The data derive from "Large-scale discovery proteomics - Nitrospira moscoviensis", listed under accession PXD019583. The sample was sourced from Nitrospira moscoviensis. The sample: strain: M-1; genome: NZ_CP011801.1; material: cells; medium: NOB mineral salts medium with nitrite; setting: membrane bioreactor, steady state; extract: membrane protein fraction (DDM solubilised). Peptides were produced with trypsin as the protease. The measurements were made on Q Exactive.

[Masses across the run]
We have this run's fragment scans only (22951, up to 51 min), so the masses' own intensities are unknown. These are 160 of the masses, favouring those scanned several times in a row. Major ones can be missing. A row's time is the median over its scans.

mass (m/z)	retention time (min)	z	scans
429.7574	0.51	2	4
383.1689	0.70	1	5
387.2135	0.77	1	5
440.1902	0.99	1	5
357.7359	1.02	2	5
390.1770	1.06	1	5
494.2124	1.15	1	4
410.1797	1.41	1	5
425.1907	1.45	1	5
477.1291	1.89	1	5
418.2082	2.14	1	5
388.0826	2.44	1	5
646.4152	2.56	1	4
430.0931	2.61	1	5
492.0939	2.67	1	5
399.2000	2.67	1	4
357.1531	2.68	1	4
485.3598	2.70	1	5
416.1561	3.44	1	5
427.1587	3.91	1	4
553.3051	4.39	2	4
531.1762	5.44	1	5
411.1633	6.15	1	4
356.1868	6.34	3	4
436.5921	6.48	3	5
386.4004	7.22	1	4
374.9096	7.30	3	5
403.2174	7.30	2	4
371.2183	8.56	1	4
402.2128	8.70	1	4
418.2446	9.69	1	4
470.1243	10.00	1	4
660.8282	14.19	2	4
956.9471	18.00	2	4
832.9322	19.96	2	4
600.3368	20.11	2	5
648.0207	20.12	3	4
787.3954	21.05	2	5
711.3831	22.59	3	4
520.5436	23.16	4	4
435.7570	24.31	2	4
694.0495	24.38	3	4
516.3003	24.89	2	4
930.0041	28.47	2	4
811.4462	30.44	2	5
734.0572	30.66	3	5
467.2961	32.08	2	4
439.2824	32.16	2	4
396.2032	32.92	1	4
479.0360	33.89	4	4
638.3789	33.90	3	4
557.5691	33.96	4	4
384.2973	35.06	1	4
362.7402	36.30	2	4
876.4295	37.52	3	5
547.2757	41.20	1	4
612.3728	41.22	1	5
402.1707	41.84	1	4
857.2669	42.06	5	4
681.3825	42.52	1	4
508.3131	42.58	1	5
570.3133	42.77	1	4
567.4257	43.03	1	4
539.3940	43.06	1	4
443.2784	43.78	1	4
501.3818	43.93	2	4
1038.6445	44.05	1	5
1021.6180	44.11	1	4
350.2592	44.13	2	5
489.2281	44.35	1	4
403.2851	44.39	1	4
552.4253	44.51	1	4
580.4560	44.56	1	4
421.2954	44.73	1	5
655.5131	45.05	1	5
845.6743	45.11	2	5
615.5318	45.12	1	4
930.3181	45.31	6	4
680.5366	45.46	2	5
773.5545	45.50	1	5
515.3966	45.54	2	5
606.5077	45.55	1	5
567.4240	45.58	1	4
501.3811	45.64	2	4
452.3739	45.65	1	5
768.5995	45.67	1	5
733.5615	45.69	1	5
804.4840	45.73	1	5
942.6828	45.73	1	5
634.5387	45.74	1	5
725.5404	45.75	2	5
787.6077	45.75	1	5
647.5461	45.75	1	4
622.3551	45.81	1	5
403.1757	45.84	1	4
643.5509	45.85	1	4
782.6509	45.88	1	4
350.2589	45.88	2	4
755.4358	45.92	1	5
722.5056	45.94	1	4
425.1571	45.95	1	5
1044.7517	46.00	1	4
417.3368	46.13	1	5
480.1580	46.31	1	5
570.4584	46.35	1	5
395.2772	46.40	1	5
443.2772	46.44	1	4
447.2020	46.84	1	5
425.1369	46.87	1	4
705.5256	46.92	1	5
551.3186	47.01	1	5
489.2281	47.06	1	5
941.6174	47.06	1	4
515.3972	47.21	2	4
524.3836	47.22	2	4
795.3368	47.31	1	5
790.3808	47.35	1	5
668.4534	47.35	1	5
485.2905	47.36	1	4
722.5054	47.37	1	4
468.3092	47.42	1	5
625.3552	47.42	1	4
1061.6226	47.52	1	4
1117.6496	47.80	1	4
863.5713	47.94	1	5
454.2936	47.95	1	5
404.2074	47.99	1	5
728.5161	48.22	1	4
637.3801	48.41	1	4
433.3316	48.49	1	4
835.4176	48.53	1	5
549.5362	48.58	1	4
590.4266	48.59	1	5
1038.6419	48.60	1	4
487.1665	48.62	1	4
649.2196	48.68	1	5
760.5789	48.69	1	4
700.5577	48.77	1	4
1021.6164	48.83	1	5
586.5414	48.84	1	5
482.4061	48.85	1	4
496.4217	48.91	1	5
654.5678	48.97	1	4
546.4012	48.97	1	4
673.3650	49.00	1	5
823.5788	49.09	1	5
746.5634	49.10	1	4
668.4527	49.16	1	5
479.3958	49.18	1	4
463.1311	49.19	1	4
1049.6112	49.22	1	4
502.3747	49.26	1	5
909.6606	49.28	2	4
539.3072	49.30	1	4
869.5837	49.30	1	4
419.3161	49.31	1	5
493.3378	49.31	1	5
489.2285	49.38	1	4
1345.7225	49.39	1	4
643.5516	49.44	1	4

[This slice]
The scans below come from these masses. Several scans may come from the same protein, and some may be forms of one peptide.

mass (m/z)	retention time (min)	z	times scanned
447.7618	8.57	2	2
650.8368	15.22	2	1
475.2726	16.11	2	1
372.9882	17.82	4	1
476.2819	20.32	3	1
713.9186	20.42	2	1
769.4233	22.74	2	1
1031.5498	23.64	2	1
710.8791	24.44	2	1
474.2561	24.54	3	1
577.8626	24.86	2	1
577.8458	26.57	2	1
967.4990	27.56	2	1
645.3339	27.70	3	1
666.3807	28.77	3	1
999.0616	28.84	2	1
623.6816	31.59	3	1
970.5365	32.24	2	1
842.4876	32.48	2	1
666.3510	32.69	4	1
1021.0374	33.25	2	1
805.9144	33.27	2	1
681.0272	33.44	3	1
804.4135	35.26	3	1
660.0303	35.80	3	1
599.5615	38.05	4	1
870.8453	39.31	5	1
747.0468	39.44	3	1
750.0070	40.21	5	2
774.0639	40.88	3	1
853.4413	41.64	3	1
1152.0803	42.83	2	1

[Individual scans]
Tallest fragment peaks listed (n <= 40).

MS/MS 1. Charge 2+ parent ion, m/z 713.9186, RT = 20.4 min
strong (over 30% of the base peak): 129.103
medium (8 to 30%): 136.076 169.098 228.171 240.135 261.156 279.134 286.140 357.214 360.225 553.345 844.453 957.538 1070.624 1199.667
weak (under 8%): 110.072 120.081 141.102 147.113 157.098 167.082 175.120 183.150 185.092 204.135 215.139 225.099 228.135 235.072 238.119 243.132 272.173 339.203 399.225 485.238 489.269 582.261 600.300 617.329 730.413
Annotation: 129.103 is y1-H2O, 147.113 is y1, 204.135 is y2, 228.171 is b2, 261.156 is y3, 286.140 is int(EVG), 339.203 is b3-H2O, 357.214 is b3, 360.225 is y4, 485.238 is int(NLQE), 489.269 is y5, 600.300 is y6-NH3, 617.329 is y6, 730.413 is y7, 844.453 is y8, 957.538 is y9, 1070.624 is y10, 1199.667 is y11
Interpretation: VKELINLQEVGGK, probability 0.99
Source protein: YcfA family protein (NITMOv2_3926, A0A0K2GHA0)

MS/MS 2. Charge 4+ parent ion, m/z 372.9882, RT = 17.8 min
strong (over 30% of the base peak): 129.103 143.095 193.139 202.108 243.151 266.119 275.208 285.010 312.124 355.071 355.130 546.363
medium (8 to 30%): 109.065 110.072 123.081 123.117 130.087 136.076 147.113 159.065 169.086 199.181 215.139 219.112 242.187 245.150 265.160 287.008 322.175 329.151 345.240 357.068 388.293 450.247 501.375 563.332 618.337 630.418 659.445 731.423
Annotation: 110.072 is imm H, 129.103 is y1-H2O, 130.087 is y1-NH3, 147.113 is y1, 199.181 is a2, 275.208 is y2, 388.293 is y3, 546.363 is y5, 563.332 is b6, 659.445 is y6, 731.423 is b8
Interpretation: ILGHAAPAVISAIKK, probability 0.99
Source protein: Glutamate-1-semialdehyde 2,1-aminomutase (hemL, A0A0K2GJ57)

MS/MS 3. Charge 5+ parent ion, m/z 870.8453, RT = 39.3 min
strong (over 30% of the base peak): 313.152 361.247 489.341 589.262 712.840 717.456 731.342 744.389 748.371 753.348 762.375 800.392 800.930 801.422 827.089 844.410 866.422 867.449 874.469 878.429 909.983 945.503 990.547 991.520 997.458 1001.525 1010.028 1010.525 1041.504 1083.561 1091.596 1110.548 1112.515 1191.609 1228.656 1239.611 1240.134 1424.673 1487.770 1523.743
Annotation: 313.152 is int(PSQ), 361.247 is y3, 489.341 is y4, 589.262 is int(PSQFE), 712.840 is b12++, 717.456 is y6, 744.389 is y14++, 753.348 is b6, 762.375 is b13++, 800.930 is y15++, 866.422 is b7, 874.469 is y16++, 909.983 is y17++, 945.503 is y18++, 990.547 is y9, 997.458 is b8, 1001.525 is y19-NH3++, 1010.028 is y19++, 1010.525 is y19++ 13C, 1083.561 is y20++, 1091.596 is y10, 1110.548 is b9, 1228.656 is y11, 1424.673 is b12, 1487.770 is y14, 1523.743 is b13
Interpretation: YGTFFHLMLEQGVYLAPSQFEAAFLSTAHTSADIDKTIK at M+2, probability 0.90; YGTFFHLMLEQGVYLAPSQ(deam)FEAAFLSTAHTSADIDKTIK at M+1, probability 0.05
The extra dalton could be deamidation or an isotope peak.
Source protein: Glutamate-1-semialdehyde 2,1-aminomutase (hemL, A0A0K2GJ57)

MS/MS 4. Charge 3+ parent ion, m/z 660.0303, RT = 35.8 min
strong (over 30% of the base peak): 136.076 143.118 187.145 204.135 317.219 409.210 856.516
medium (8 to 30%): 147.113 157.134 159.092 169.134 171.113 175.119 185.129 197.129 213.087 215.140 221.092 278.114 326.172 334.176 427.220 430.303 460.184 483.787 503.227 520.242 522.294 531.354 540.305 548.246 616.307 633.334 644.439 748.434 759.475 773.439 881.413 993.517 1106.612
Annotation: 136.076 is imm Y, 143.118 is int(GI-CO), 147.113 is y1, 157.134 is int(AL-CO), 171.113 is int(GI), 185.129 is int(AL), 187.145 is int(LT-CO), 197.129 is int(LT-H2O), 204.135 is y2, 213.087 is int(PD), 215.140 is int(LT), 221.092 is b2, 278.114 is b3, 317.219 is y3, 326.172 is int(PDL), 334.176 is int(LYG), 427.220 is int(PDLT), 430.303 is y4, 460.184 is b5-NH3, 483.787 is y9-H2O++, 531.354 is y5, 540.305 is int(PDLTI), 548.246 is b6, 644.439 is y6, 856.516 is y8, 881.413 is b9
Interpretation: YGGAQALYGIQPDLTILGK, probability 0.99
Source protein: Glutamate-1-semialdehyde 2,1-aminomutase (hemL, A0A0K2GJ57)

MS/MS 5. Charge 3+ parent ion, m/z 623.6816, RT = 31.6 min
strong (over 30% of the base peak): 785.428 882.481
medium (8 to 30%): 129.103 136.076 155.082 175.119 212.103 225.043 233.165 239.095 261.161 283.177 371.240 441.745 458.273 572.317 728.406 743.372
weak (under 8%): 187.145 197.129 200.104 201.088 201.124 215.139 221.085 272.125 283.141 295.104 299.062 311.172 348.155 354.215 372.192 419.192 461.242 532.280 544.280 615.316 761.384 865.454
Annotation: 155.082 is int(PG), 175.119 is y1, 187.145 is int(TL-CO), 197.129 is int(PV), 200.104 is int(AQ), 201.088 is int(AE), 212.103 is int(PGG), 215.139 is int(TL), 233.165 is a2, 261.161 is b2, 272.125 is int(AEA), 311.172 is int(PGGV), 348.155 is int(FAE), 354.215 is y3-NH3, 371.240 is y3, 419.192 is int(FAEA), 441.745 is y9++, 458.273 is y4, 461.242 is b4, 532.280 is b5, 572.317 is y5, 728.406 is y7, 743.372 is b7-H2O, 761.384 is b7, 785.428 is y8, 865.454 is y9-NH3, 882.481 is y9
Interpretation: LFAEAQTLIPGGVNSPVR, probability 0.99
Source protein: Glutamate-1-semialdehyde 2,1-aminomutase (hemL, A0A0K2GJ57)

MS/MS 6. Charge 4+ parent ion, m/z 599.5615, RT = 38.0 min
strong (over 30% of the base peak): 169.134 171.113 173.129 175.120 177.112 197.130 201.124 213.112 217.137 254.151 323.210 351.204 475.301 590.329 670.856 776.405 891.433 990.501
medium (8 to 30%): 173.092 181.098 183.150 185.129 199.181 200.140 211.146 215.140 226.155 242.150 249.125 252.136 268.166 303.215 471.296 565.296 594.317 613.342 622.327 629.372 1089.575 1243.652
Annotation: 175.120 is y1, 252.136 is int(PGP), 254.151 is int(GPV), 303.215 is y2, 351.204 is int(PGPV), 475.301 is y4, 565.296 is int(PGPVVD), 590.329 is y5, 622.327 is y11++, 670.856 is y12++, 776.405 is y6, 891.433 is y7, 990.501 is y8, 1089.575 is y9, 1243.652 is y11
Interpretation: VGSMLTAFFTPGPVVDWDTAKR, probability 0.90
Source protein: Glutamate-1-semialdehyde 2,1-aminomutase (hemL, A0A0K2GJ57)

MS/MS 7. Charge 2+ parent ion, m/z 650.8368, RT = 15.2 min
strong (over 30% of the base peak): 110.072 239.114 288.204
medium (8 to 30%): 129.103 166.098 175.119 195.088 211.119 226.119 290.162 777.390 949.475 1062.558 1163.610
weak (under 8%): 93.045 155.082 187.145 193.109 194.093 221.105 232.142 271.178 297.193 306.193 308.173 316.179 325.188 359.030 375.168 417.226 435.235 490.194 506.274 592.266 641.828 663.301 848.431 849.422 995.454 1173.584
Annotation: 110.072 is imm H, 175.119 is y1, 211.119 is a2, 221.105 is b2-H2O, 239.114 is b2, 271.178 is y2-NH3, 288.204 is y2, 375.168 is int(PYN), 435.235 is b4-H2O, 490.194 is int(PYND), 506.274 is b5-H2O, 641.828 is p-H2O++, 777.390 is y6, 848.431 is y7, 949.475 is y8, 995.454 is b9-H2O, 1062.558 is y9, 1163.610 is y10
Interpretation: HTLTAPYNDIR, probability 0.99
Source protein: Glutamate-1-semialdehyde 2,1-aminomutase (hemL, A0A0K2GJ57)

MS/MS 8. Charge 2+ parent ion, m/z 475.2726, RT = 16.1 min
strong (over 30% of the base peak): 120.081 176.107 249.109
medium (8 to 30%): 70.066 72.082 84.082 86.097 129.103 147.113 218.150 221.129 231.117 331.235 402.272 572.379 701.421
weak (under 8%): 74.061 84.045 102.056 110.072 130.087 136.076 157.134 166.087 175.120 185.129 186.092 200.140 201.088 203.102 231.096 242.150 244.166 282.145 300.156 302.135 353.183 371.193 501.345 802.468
Annotation: 72.082 is imm V, 74.061 is imm T, 84.045 is imm E-H2O, 84.082 is imm K-NH3, 86.097 is imm L/I, 102.056 is imm E, 120.081 is imm F, 129.103 is y1-H2O, 130.087 is y1-NH3, 147.113 is y1, 157.134 is int(AL-CO), 185.129 is int(AL), 200.140 is y2-H2O, 201.088 is int(EA), 218.150 is y2, 221.129 is a2, 242.150 is int(AVA), 282.145 is int(EAV-H2O), 300.156 is int(EAV), 302.135 is int(TEA), 331.235 is y3, 371.193 is int(EAVA), 402.272 is y4, 501.345 is y5, 572.379 is y6, 701.421 is y7, 802.468 is y8
Interpretation: FTEAVALAK, probability 0.99
Source protein: YcfA family protein (NITMOv2_3926, A0A0K2GHA0)

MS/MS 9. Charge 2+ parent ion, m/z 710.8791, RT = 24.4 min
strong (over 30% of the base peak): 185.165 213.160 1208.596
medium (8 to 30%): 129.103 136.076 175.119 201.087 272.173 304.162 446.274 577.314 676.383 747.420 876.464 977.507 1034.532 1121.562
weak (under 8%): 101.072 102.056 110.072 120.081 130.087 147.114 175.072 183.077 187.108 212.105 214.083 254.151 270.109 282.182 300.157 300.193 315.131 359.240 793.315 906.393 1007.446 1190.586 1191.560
Annotation: 102.056 is imm E, 175.072 is int(SS), 175.119 is y1, 183.077 is int(EA-H2O), 185.165 is a2, 187.108 is int(VS), 201.087 is int(EA), 213.160 is b2, 282.182 is b3-H2O, 300.157 is int(EAV), 300.193 is b3, 359.240 is y3, 446.274 is y4, 577.314 is y5, 676.383 is y6, 747.420 is y7, 876.464 is y8, 977.507 is y9, 1034.532 is y10, 1121.562 is y11, 1190.586 is y12-H2O, 1191.560 is y12-NH3, 1208.596 is y12
Interpretation: LVSSGTEAVMSAIR, probability 0.99
Source protein: Glutamate-1-semialdehyde 2,1-aminomutase (hemL, A0A0K2GJ57)

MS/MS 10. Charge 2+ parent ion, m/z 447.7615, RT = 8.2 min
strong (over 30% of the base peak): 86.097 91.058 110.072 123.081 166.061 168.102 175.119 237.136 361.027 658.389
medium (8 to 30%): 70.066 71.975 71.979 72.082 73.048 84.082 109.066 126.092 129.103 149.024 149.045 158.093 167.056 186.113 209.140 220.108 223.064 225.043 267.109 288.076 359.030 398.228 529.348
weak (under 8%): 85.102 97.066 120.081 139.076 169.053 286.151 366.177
Annotation: 72.082 is imm V, 86.097 is imm L/I, 110.072 is imm H, 158.093 is y1-NH3, 175.119 is y1, 209.140 is a2, 237.136 is b2, 286.151 is y2-NH3, 366.177 is b3, 398.228 is y6++, 529.348 is y4, 658.389 is y5
Interpretation: VHELIQR, probability 0.99
Source protein: Phosphate acyltransferase (plsX, A0A0K2G901)

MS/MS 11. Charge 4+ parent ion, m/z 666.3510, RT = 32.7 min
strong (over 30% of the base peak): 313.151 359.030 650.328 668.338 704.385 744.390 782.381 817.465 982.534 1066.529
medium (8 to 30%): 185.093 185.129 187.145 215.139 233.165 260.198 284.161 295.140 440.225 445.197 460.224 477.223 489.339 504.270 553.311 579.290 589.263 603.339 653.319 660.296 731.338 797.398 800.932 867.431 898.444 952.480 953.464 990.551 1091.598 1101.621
Annotation: 185.129 is b2, 260.198 is y2, 489.339 is y4, 744.390 is y14++, 800.932 is y15++, 990.551 is y9, 1091.598 is y10
Interpretation: LAPSQFEAAFLSTAHTSADIDKTIK, probability 0.90
Source protein: Glutamate-1-semialdehyde 2,1-aminomutase (hemL, A0A0K2GJ57)

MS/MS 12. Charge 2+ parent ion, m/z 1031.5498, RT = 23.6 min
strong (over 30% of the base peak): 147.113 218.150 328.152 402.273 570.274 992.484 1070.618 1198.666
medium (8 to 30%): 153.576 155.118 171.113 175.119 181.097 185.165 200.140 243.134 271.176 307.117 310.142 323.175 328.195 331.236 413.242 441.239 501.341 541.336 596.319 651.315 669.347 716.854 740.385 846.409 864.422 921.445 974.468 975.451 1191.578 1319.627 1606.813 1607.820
Annotation: 147.113 is y1, 171.113 is int(VA), 200.140 is b2, 218.150 is y2, 243.134 is int(EL), 271.176 is b3, 310.142 is int(PTE-H2O), 328.152 is int(PTE), 328.195 is b4, 331.236 is y3, 402.273 is y4, 413.242 is int(LEVA), 441.239 is int(PTEL), 501.341 is y5, 570.274 is int(PTELE), 596.319 is b7-H2O, 651.315 is b14-H2O++, 669.347 is int(PTELEV), 716.854 is b15++, 846.409 is b9-H2O, 864.422 is b9, 921.445 is b10, 974.468 is b11-H2O, 975.451 is b11-NH3, 992.484 is b11, 1070.618 is y10, 1198.666 is y12, 1319.627 is b14, 1606.813 is y16, 1607.820 is y16 13C
Interpretation: KAAGQGTSYGAPTELEVALAK, probability 0.99
Source protein: Glutamate-1-semialdehyde 2,1-aminomutase (hemL, A0A0K2GJ57)

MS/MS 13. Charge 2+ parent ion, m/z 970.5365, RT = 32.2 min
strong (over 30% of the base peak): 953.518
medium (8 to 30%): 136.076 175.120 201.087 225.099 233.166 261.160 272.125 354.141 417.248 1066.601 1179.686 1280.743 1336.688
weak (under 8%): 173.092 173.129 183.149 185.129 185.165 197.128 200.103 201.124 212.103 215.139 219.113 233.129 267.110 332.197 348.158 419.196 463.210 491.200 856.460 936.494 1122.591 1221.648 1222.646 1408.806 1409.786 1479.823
Against scan 5, this peptide measures about 71.04 Da heavier. The peaks in common include that scan's b2. Moved by the same mass: scan 5's y8 to 856.460 (y9 here), y9 to 953.518 (y10 here).
Annotation: 173.092 is int(AE-CO), 197.128 is int(PV), 200.103 is int(AQ), 201.087 is int(AE), 212.103 is int(PGG), 215.139 is int(TL), 219.113 is int(FA), 233.166 is a2, 261.160 is b2, 272.125 is int(AEA), 332.197 is b3, 348.158 is int(FAE), 419.196 is int(FAEA), 856.460 is y9, 936.494 is y10-NH3, 953.518 is y10, 1066.601 is y11, 1179.686 is y12, 1280.743 is y13, 1408.806 is y14, 1479.823 is y15
Interpretation: LFAEAQTLIPGGVNSPVRA, probability 0.99
Source protein: Glutamate-1-semialdehyde 2,1-aminomutase (hemL, A0A0K2GJ57)

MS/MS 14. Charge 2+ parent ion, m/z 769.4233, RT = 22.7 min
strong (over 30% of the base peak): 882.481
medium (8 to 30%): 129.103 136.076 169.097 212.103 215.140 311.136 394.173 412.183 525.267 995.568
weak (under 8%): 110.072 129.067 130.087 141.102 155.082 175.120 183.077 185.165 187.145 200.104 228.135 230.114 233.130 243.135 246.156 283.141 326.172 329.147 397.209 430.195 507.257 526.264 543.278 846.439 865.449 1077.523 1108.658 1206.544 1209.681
Against scan 5, the neutral mass is about 331.19 Da lighter. The peaks in common include scan 5's y1 and y9. Shifted by that mass: scan 5's b7 to 430.195 (b4 here).
Annotation: 155.082 is int(PG), 175.120 is y1, 183.077 is b2-H2O, 187.145 is int(TL-CO), 200.104 is int(AQ), 212.103 is int(PGG), 215.140 is int(TL), 230.114 is int(QT), 311.136 is b3-H2O, 329.147 is b3, 412.183 is b4-H2O, 430.195 is b4, 525.267 is b5-H2O, 543.278 is b5, 865.449 is y9-NH3, 882.481 is y9, 995.568 is y10, 1108.658 is y11
Interpretation: EAQTLIPGGVNSPVR, probability 0.90
Source protein: Glutamate-1-semialdehyde 2,1-aminomutase (hemL, A0A0K2GJ57)

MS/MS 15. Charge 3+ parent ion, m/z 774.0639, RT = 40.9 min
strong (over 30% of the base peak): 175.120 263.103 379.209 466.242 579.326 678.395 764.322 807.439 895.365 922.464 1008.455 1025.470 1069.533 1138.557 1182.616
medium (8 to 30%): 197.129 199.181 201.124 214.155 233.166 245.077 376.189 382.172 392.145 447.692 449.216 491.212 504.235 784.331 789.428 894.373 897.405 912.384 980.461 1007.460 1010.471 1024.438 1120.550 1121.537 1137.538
Annotation: 175.120 is y1, 201.124 is int(IS), 214.155 is a2, 245.077 is int(DE), 263.103 is int(FD), 376.189 is int(IFD), 379.209 is y3, 382.172 is b7-H2O++, 392.145 is int(FDE), 447.692 is b8-H2O++, 449.216 is y4-NH3, 466.242 is y4, 491.212 is int(FDEV), 504.235 is b9-H2O++, 579.326 is y5, 678.395 is y6, 764.322 is b7-NH3, 789.428 is y7-H2O, 807.439 is y7, 894.373 is b8-H2O, 895.365 is b8-NH3, 912.384 is b8, 922.464 is y8, 1007.460 is b9-H2O, 1008.455 is b9-NH3, 1025.470 is b9, 1069.533 is y9, 1120.550 is b10-H2O, 1121.537 is b10-NH3, 1138.557 is b10, 1182.616 is y10
Interpretation: QLTADHDMLLIFDEVISGFR, probability 0.99
Source protein: Glutamate-1-semialdehyde 2,1-aminomutase (hemL, A0A0K2GJ57)

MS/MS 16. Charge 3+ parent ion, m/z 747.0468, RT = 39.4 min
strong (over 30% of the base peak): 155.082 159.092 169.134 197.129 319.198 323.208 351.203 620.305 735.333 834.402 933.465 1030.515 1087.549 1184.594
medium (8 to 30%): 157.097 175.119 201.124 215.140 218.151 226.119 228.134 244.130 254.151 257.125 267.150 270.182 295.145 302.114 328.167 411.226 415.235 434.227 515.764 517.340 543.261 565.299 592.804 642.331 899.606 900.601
Against scan 6, this peptide measures about 156.10 Da lighter. Shifted by that mass: scan 6's y4 to 319.198 (y3 here), y5 to 434.227 (y4 here), y6 to 620.305 (y5 here), y7 to 735.333 (y6 here), y8 to 834.402 (y7 here).
Annotation: 155.082 is int(PG), 157.097 is b2, 159.092 is imm W, 169.134 is int(PV-CO), 197.129 is int(PV), 201.124 is y2-NH3, 215.140 is int(LT), 218.151 is y2, 226.119 is b3-H2O, 244.130 is b3, 254.151 is int(GPV), 267.150 is int(FF-CO), 295.145 is int(FF), 302.114 is int(DW), 319.198 is y3, 351.203 is int(PGPV), 411.226 is int(PVVD), 434.227 is y4, 515.764 is y9++, 565.299 is int(PGPVVD), 592.804 is y11++, 620.305 is y5, 642.331 is b7-H2O, 735.333 is y6, 834.402 is y7, 933.465 is y8, 1030.515 is y9, 1087.549 is y10, 1184.594 is y11
Interpretation: VGSMLTAFFTPGPVVDWDTAK, probability 0.99
Source protein: Glutamate-1-semialdehyde 2,1-aminomutase (hemL, A0A0K2GJ57)

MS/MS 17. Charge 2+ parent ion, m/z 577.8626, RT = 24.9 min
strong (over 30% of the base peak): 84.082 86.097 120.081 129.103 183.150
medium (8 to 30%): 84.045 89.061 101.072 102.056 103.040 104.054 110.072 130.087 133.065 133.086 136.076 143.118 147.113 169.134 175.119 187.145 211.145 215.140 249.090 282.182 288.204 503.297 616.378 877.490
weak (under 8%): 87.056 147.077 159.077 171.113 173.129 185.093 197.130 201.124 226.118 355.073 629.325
Annotation: 84.082 is imm K-NH3, 86.097 is imm L/I, 129.103 is y1-H2O, 130.087 is y1-NH3, 147.113 is y1, 183.150 is a2, 211.145 is b2, 282.182 is b3
Interpretation: PLAVTAGLATLK, probability 0.35; anything else, probability 0.65
Source protein: Glutamate-1-semialdehyde 2,1-aminomutase (hemL, A0A0K2GJ57), if the peptide is right

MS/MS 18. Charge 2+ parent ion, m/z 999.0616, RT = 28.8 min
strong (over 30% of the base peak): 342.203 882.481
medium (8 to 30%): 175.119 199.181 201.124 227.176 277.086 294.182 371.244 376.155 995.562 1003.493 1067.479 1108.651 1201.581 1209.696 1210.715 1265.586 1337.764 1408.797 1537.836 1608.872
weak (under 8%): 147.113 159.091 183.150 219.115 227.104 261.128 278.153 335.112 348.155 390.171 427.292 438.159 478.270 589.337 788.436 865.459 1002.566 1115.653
Compared with scan 5, this peptide measures about 128.09 Da heavier. The peaks in common include scan 5's y1, y3 and y9. Moved by the same mass: scan 5's b4 to 589.337 (b5 here).
Annotation: 175.119 is y1, 199.181 is int(LI-CO), 219.115 is int(FA), 227.176 is int(LI), 348.155 is int(FAE), 371.244 is y3, 589.337 is b5, 788.436 is b7, 865.459 is y9-NH3, 882.481 is y9, 995.562 is y10, 1002.566 is b9, 1108.651 is y11, 1115.653 is b10, 1209.696 is y12, 1337.764 is y13, 1408.797 is y14, 1537.836 is y15, 1608.872 is y16
Interpretation: KLFAEAQTLIPGGVNSPVR, probability 0.99
Source protein: Glutamate-1-semialdehyde 2,1-aminomutase (hemL, A0A0K2GJ57)

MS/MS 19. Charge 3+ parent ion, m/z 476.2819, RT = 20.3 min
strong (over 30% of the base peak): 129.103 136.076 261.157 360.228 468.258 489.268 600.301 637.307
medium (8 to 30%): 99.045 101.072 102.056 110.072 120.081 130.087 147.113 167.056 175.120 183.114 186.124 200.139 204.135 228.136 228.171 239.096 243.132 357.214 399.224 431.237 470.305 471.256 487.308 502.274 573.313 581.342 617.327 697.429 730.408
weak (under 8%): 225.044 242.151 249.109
Same neutral mass as scan 1, at another charge and at about the same time. Shared peaks include that scan's b3, y1, y2, y3, y4, y5, y6 and y7.
Annotation: 101.072 is imm Q, 102.056 is imm E, 129.103 is y1-H2O, 130.087 is y1-NH3, 147.113 is y1, 186.124 is y2-H2O, 200.139 is int(IN-CO), 204.135 is y2, 228.136 is int(IN), 228.171 is b2, 242.151 is int(LQ), 261.157 is y3, 357.214 is b3, 360.228 is y4, 471.256 is y5-H2O, 489.268 is y5, 600.301 is y6-NH3, 617.327 is y6, 697.429 is b6, 730.408 is y7
Interpretation: VKELINLQEVGGK, probability 0.99
Source protein: YcfA family protein (NITMOv2_3926, A0A0K2GHA0)

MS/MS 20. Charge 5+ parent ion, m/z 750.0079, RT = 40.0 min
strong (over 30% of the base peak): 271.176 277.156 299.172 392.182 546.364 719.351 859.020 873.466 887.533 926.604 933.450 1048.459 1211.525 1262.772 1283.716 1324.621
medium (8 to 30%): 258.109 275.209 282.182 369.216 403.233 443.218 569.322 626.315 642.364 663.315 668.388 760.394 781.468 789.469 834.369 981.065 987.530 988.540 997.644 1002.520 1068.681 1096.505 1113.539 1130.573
Annotation: 275.209 is y2, 277.156 is b2, 392.182 is b3, 546.364 is y5, 859.020 is y17++, 887.533 is y18++, 926.604 is y9, 933.450 is b8, 997.644 is y10, 1068.681 is y11, 1096.505 is b9, 1262.772 is y13, 1324.621 is b11
Interpretation: LYDVDGNRYLDYVLSWGPMILGHAAPAVISAIKK, probability 0.90
Source protein: Glutamate-1-semialdehyde 2,1-aminomutase (hemL, A0A0K2GJ57)

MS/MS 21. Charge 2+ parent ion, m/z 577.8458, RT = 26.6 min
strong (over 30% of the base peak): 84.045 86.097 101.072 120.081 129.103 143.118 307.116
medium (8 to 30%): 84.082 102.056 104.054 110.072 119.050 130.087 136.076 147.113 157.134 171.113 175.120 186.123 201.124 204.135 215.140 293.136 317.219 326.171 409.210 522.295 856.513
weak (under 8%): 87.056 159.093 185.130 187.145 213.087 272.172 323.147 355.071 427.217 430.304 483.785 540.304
Compared with scan 4, this peptide measures about 823.39 Da lighter. Shared peaks include scan 4's y1, y2, y3, y4 and y8.
Annotation: 84.045 is imm Q-NH3, 84.082 is imm K-NH3, 86.097 is imm L/I, 101.072 is imm Q, 129.103 is y1-H2O, 130.087 is y1-NH3, 143.118 is a2, 147.113 is y1, 171.113 is b2, 186.123 is y2-H2O, 204.135 is y2, 317.219 is y3, 326.171 is int(PDL), 427.217 is int(PDLT), 430.304 is y4, 483.785 is y9-H2O++, 540.304 is int(PDLTI), 856.513 is y8
Interpretation: GIQPDLTILGK, probability 0.99
Source protein: Glutamate-1-semialdehyde 2,1-aminomutase (hemL, A0A0K2GJ57)

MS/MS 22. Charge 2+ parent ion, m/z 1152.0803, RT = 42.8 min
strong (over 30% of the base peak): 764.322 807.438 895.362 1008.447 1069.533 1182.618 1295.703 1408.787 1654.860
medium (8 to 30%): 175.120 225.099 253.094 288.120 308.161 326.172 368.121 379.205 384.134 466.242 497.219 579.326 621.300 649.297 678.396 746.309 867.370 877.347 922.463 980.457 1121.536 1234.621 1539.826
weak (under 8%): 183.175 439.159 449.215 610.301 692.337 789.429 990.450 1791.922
Relative to scan 15, the neutral mass is about 17.02 Da lighter. Shared peaks include that scan's y3, y4, y5, y6, y7, y8, y9 and y10. Shifted by that mass: that scan's b8 to 895.362, b9 to 1008.447, b10 to 1121.536.
Annotation: 175.120 is y1, 225.099 is int(DH-CO), 253.094 is int(DH), 288.120 is int(TAD), 308.161 is b3-H2O, 326.172 is b3, 368.121 is int(DHD), 379.205 is y3, 384.134 is int(HDM), 439.159 is int(ADHD), 449.215 is y4-NH3, 466.242 is y4, 497.219 is int(HDML), 579.326 is y5, 621.300 is a6, 649.297 is b6, 678.396 is y6, 746.309 is b7-H2O, 764.322 is b7, 789.429 is y7-H2O, 807.438 is y7, 867.370 is a8, 877.347 is b8-H2O, 895.362 is b8, 922.463 is y8, 980.457 is a9, 1008.447 is b9, 1069.533 is y9, 1121.536 is b10, 1182.618 is y10, 1234.621 is b11, 1295.703 is y11, 1408.787 is y12, 1539.826 is y13, 1654.860 is y14, 1791.922 is y15
Interpretation: (pyro)-QLTADHDMLLIFDEVISGFR, probability 0.99
Source protein: Glutamate-1-semialdehyde 2,1-aminomutase (hemL, A0A0K2GJ57)

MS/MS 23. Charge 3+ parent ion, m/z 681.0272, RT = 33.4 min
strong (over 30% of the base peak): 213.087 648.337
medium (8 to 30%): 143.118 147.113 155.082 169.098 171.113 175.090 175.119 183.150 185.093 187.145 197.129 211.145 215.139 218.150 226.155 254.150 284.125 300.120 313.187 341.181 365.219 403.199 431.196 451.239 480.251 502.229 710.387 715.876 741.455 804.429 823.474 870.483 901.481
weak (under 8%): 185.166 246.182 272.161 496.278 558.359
Annotation: 147.113 is y1, 218.150 is y2, 254.150 is int(PGV), 272.161 is int(TLG), 284.125 is int(PAD), 300.120 is int(PDS), 341.181 is int(SPGV), 365.219 is y3, 431.196 is int(PADF), 451.239 is y9++, 480.251 is y4, 502.229 is int(PADFA), 648.337 is y6, 710.387 is b9-H2O, 804.429 is y8, 823.474 is b10-H2O, 901.481 is y9
Interpretation: AGSGLATLGIPDSPGVPADFAK, probability 0.90
Source protein: Glutamate-1-semialdehyde 2,1-aminomutase (hemL, A0A0K2GJ57)

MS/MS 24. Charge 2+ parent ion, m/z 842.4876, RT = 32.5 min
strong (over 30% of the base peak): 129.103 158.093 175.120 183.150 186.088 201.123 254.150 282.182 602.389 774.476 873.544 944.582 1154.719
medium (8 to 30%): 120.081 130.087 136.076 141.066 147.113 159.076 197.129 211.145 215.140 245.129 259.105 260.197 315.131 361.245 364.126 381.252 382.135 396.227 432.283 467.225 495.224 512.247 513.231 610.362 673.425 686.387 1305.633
Annotation: 129.103 is y1-H2O, 130.087 is y1-NH3, 141.066 is b2-H2O, 147.113 is y1, 159.076 is b2, 183.150 is int(PL-CO), 197.129 is int(TL-H2O), 201.123 is int(LS), 211.145 is int(PL), 215.140 is int(TL), 254.150 is b3-H2O, 259.105 is int(SGN), 260.197 is y2, 282.182 is int(PLA), 361.245 is y3, 381.252 is int(PLAV), 396.227 is int(NPLA), 432.283 is y4, 512.247 is b6-H2O, 513.231 is b6-NH3, 602.389 is y6, 673.425 is y7, 774.476 is y8, 873.544 is y9, 944.582 is y10, 1154.719 is y12
Interpretation: GTLSGNPLAVTAGLATLK, probability 0.99
Source protein: Glutamate-1-semialdehyde 2,1-aminomutase (hemL, A0A0K2GJ57)

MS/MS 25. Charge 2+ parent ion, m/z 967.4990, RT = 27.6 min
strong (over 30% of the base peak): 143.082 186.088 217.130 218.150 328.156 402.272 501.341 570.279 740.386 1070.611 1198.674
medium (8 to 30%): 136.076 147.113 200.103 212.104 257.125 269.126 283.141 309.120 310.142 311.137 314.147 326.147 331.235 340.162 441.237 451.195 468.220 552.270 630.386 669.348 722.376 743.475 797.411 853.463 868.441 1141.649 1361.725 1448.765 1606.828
Relative to scan 12, the neutral mass is about 128.10 Da lighter. The peaks in common include that scan's y1, y2, y3, y4, y5, y10, y12 and y16.
Annotation: 136.076 is imm Y, 143.082 is b2, 147.113 is y1, 186.088 is int(GQ), 200.103 is b3, 218.150 is y2, 257.125 is int(AGQ), 311.137 is b4-NH3, 314.147 is int(AGQG), 331.235 is y3, 402.272 is y4, 441.237 is int(PTEL), 468.220 is b6-H2O, 501.341 is y5, 570.279 is int(PTELE), 630.386 is y6, 669.348 is int(PTELEV), 743.475 is y7, 1070.611 is y10, 1141.649 is y11, 1198.674 is y12, 1361.725 is y13, 1448.765 is y14, 1606.828 is y16
Interpretation: AAGQGTSYGAPTELEVALAK, probability 0.99
Source protein: Glutamate-1-semialdehyde 2,1-aminomutase (hemL, A0A0K2GJ57)

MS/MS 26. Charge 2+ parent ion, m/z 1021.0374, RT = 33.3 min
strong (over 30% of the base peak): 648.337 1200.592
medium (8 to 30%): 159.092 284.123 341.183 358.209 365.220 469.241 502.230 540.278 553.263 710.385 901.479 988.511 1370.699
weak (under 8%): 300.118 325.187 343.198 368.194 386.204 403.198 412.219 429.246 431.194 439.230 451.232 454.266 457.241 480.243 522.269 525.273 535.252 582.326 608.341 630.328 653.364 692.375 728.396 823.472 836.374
Same neutral mass as scan 23, at another charge and at about the same time. Shared peaks include scan 23's y3, y4, y6 and y9.
Annotation: 284.123 is int(PAD), 300.118 is int(PDS), 325.187 is int(GVPA), 341.183 is int(SPGV), 343.198 is int(GLAT), 358.209 is a5, 365.220 is y3, 368.194 is b5-H2O, 386.204 is b5, 429.246 is a6, 431.194 is int(PADF), 439.230 is b6-H2O, 457.241 is b6, 480.243 is y4, 502.230 is int(PADFA), 540.278 is b7-H2O, 553.263 is int(PDSPGV), 630.328 is y6-H2O, 648.337 is y6, 653.364 is b8-H2O, 710.385 is b9-H2O, 728.396 is b9, 823.472 is b10-H2O, 901.479 is y9, 988.511 is y10, 1200.592 is y12, 1370.699 is y14
Interpretation: AGSGLATLGIPDSPGVPADFAK, probability 0.90
Source protein: Glutamate-1-semialdehyde 2,1-aminomutase (hemL, A0A0K2GJ57)

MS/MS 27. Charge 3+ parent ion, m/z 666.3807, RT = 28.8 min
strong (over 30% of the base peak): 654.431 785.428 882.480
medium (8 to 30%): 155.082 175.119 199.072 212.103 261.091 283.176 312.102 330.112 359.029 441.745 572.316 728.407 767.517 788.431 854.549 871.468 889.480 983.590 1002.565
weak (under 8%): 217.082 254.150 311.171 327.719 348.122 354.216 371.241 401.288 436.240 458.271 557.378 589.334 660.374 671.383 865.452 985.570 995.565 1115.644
Same neutral mass as scan 18, in a different charge state and at about the same time. The peaks in common include scan 18's b5, b7, b9, b10, y1, y3, y9 and y10.
Annotation: 155.082 is int(PG), 175.119 is y1, 212.103 is int(PGG), 311.171 is int(PGGV), 354.216 is y3-NH3, 371.241 is y3, 436.240 is b8-H2O++, 441.745 is y9++, 458.271 is y4, 572.316 is y5, 589.334 is b5, 660.374 is b6, 671.383 is y6, 728.407 is y7, 785.428 is y8, 788.431 is b7, 865.452 is y9-NH3, 871.468 is b8-H2O, 882.480 is y9, 889.480 is b8, 995.565 is y10, 1002.565 is b9, 1115.644 is b10
Interpretation: KLFAEAQTLIPGGVNSPVR, probability 0.99
Source protein: Glutamate-1-semialdehyde 2,1-aminomutase (hemL, A0A0K2GJ57)

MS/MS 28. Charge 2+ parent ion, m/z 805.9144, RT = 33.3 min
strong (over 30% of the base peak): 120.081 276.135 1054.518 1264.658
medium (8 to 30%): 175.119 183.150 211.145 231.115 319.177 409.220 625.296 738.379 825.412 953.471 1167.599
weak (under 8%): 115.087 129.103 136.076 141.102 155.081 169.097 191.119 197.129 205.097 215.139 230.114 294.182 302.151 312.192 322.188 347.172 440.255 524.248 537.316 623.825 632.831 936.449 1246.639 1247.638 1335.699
Annotation: 120.081 is imm F, 141.102 is int(AP-CO), 169.097 is int(AP), 175.119 is y1, 183.150 is int(PL-CO), 197.129 is int(LT-H2O), 205.097 is int(GF), 211.145 is int(PL), 215.139 is int(LT), 230.114 is int(TQ), 276.135 is b3, 294.182 is int(PLT-H2O), 312.192 is int(PLT), 319.177 is a4, 322.188 is y2, 347.172 is b4, 409.220 is y3, 440.255 is int(PLTQ), 524.248 is y4, 623.825 is y11-H2O++, 625.296 is y5, 632.831 is y11++, 738.379 is y6, 825.412 is y7, 936.449 is y8-NH3, 953.471 is y8, 1054.518 is y9, 1167.599 is y10, 1246.639 is y11-H2O, 1247.638 is y11-NH3, 1264.658 is y11, 1335.699 is y12
Interpretation: AGFAPLTQSITDSFR, probability 0.99
Source protein: Outer membrane protein beta-barrel domain-containing protein (NITMOv2_0306, A0A0K2G798)

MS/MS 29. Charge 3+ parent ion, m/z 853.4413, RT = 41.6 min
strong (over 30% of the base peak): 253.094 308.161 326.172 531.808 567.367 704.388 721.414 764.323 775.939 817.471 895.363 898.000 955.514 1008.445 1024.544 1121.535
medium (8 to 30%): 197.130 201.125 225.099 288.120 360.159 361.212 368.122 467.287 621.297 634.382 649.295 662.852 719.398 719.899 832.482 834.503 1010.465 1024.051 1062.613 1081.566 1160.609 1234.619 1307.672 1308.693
Compared with scan 22, this peptide measures about 255.16 Da heavier. Shared peaks include that scan's b3, b6, b7, b8, b9, b10 and b11. Shifted by that mass: scan 22's y4 to 721.414 (y6 here), y7 to 1062.613 (y9 here).
Annotation: 197.130 is a2, 201.125 is int(IS), 225.099 is int(DH-CO), 253.094 is int(DH), 288.120 is int(TAD), 308.161 is b3-H2O, 326.172 is b3, 360.159 is int(DML), 361.212 is y6++, 368.122 is int(DHD), 467.287 is y8++, 531.808 is y9++, 621.297 is a6, 634.382 is y5, 649.295 is b6, 662.852 is y11++, 704.388 is y6-NH3, 719.398 is y12++, 719.899 is y12++ 13C, 721.414 is y6, 764.323 is b7, 775.939 is y13++, 817.471 is y7-NH3, 832.482 is y14++, 834.503 is y7, 895.363 is b8, 898.000 is y15++, 955.514 is y16++, 1008.445 is b9, 1024.051 is y17++, 1024.544 is y17++ 13C, 1062.613 is y9, 1081.566 is y18++, 1121.535 is b10, 1160.609 is y10-NH3, 1234.619 is b11, 1307.672 is y11-NH3
Interpretation: (pyro)-QLTADHDMLLIFDEVISGFRVR, probability 0.99
Source protein: Glutamate-1-semialdehyde 2,1-aminomutase (hemL, A0A0K2GJ57)

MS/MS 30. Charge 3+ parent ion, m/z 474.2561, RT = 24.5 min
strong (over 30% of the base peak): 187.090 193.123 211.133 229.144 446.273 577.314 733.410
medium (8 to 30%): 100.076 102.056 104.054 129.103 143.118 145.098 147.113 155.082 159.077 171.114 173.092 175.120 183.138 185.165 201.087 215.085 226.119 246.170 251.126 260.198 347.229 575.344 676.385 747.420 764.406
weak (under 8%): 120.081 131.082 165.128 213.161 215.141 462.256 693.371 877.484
The same neutral mass as scan 9, in a different charge state and at about the same time. Shared peaks include scan 9's b2, y1, y4, y5, y6 and y7.
Annotation: 102.056 is imm E, 104.054 is imm M, 175.120 is y1, 185.165 is a2, 213.161 is b2, 446.273 is y4, 577.314 is y5, 676.385 is y6, 747.420 is y7
Interpretation: LVSSGTEAVMSAIR, probability 0.90
Source protein: Glutamate-1-semialdehyde 2,1-aminomutase (hemL, A0A0K2GJ57)

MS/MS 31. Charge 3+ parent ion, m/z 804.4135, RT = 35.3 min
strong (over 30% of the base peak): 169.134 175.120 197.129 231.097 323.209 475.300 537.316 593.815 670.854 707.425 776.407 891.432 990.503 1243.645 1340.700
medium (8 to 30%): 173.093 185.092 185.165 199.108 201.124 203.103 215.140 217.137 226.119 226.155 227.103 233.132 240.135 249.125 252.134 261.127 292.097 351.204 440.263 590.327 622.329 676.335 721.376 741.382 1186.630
Against scan 6, this peptide measures about 16.00 Da heavier. The peaks in common include scan 6's y4, y5, y6, y7, y8, y11, y11++ and y12++.
Annotation: 169.134 is int(PV-CO), 173.093 is int(TA), 175.120 is y1, 197.129 is int(PV), 199.108 is int(TP), 215.140 is int(LT), 226.119 is b3-H2O, 233.132 is int(M(ox)L-CO), 249.125 is int(FT), 252.134 is int(PGP), 261.127 is int(M(ox)L), 292.097 is int(GSM(ox)), 351.204 is int(PGPV), 475.300 is y4, 590.327 is y5, 593.815 is y10++, 622.329 is y11++, 670.854 is y12++, 676.335 is b7, 721.376 is y13++, 776.407 is y6, 891.432 is y7, 990.503 is y8, 1186.630 is y10, 1243.645 is y11, 1340.700 is y12
Interpretation: VGSM(ox)LTAFFTPGPVVDWDTAKR, probability 0.99
Source protein: Glutamate-1-semialdehyde 2,1-aminomutase (hemL, A0A0K2GJ57)

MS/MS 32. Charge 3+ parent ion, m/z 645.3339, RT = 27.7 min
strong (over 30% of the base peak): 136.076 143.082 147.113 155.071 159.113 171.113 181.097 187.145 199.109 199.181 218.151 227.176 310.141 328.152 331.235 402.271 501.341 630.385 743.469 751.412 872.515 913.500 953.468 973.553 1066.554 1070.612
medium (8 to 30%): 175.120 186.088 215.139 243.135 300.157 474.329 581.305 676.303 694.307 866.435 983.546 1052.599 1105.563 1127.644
Same neutral mass as scan 25, at another charge and at about the same time. Recurring here: scan 25's y1, y2, y3, y4, y5, y6, y7 and y10.
Annotation: 136.076 is imm Y, 143.082 is b2, 147.113 is y1, 218.151 is y2, 300.157 is int(EVA), 310.141 is int(PTE-H2O), 328.152 is int(PTE), 331.235 is y3, 402.271 is y4, 501.341 is y5, 630.385 is y6, 743.469 is y7, 872.515 is y8, 973.553 is y9, 1052.599 is y10-H2O, 1070.612 is y10
Interpretation: AAGQGTSYGAPTELEVALAK, probability 0.99
Source protein: Glutamate-1-semialdehyde 2,1-aminomutase (hemL, A0A0K2GJ57)

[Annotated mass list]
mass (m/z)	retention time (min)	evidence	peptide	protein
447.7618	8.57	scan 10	VHELIQR	plsX
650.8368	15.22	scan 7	HTLTAPYNDIR	hemL
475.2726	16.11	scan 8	FTEAVALAK	YcfA family protein (A0A0K2GHA0)
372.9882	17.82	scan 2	ILGHAAPAVISAIKK	hemL
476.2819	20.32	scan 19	VKELINLQEVGGK	YcfA family protein (A0A0K2GHA0)
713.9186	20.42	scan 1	VKELINLQEVGGK	YcfA family protein (A0A0K2GHA0)
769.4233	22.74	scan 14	EAQTLIPGGVNSPVR	hemL
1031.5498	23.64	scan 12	KAAGQGTSYGAPTELEVALAK	hemL
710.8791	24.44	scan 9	LVSSGTEAVMSAIR	hemL
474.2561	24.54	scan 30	LVSSGTEAVMSAIR	hemL
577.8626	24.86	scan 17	PLAVTAGLATLK (only a guess)	hemL, if the peptide is right
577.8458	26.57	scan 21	GIQPDLTILGK	hemL
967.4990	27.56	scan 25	AAGQGTSYGAPTELEVALAK	hemL
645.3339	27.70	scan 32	AAGQGTSYGAPTELEVALAK	hemL
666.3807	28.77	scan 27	KLFAEAQTLIPGGVNSPVR	hemL
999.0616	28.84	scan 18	KLFAEAQTLIPGGVNSPVR	hemL
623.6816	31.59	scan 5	LFAEAQTLIPGGVNSPVR	hemL
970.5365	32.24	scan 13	LFAEAQTLIPGGVNSPVRA	hemL
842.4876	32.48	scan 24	GTLSGNPLAVTAGLATLK	hemL
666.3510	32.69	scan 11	LAPSQFEAAFLSTAHTSADIDKTIK	hemL
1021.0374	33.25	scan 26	AGSGLATLGIPDSPGVPADFAK	hemL
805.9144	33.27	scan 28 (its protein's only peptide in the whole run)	AGFAPLTQSITDSFR	Outer membrane protein beta-barrel domain-containing protein (A0A0K2G798) (rests on one peptide)
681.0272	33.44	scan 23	AGSGLATLGIPDSPGVPADFAK	hemL
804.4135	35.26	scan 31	VGSM(ox)LTAFFTPGPVVDWDTAKR	hemL
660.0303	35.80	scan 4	YGGAQALYGIQPDLTILGK	hemL
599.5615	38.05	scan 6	VGSMLTAFFTPGPVVDWDTAKR	hemL
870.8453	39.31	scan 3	YGTFFHLMLEQGVYLAPSQFEAAFLSTAHTSADIDKTIK at M+2	hemL
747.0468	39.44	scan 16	VGSMLTAFFTPGPVVDWDTAK	hemL
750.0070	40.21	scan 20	LYDVDGNRYLDYVLSWGPMILGHAAPAVISAIKK	hemL
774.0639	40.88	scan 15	QLTADHDMLLIFDEVISGFR	hemL
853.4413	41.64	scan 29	(pyro)-QLTADHDMLLIFDEVISGFRVR	hemL
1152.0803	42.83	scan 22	(pyro)-QLTADHDMLLIFDEVISGFR	hemL

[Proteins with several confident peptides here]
- Scans 1, 8 and 19: 2 peptides of YcfA family protein (NITMOv2_3926, A0A0K2GHA0). These scans cover residues 19-27 and 48-60 of its 86 residues.
- Scans 2, 3, 4, 5, 6, 7, 9, 11, 12, 13, 14, 15, 16, 18, 20, 21, 22, 23, 24, 25, 26, 27, 29, 30, 31 and 32: 20 peptides of Glutamate-1-semialdehyde 2,1-aminomutase (hemL, A0A0K2GJ57). These scans cover residues 8-27, 46-99, 113-126, 155-187, 227-267, 298-315, 353-374 and 380-418 of its 427 residues. Scan 17 may belong here too.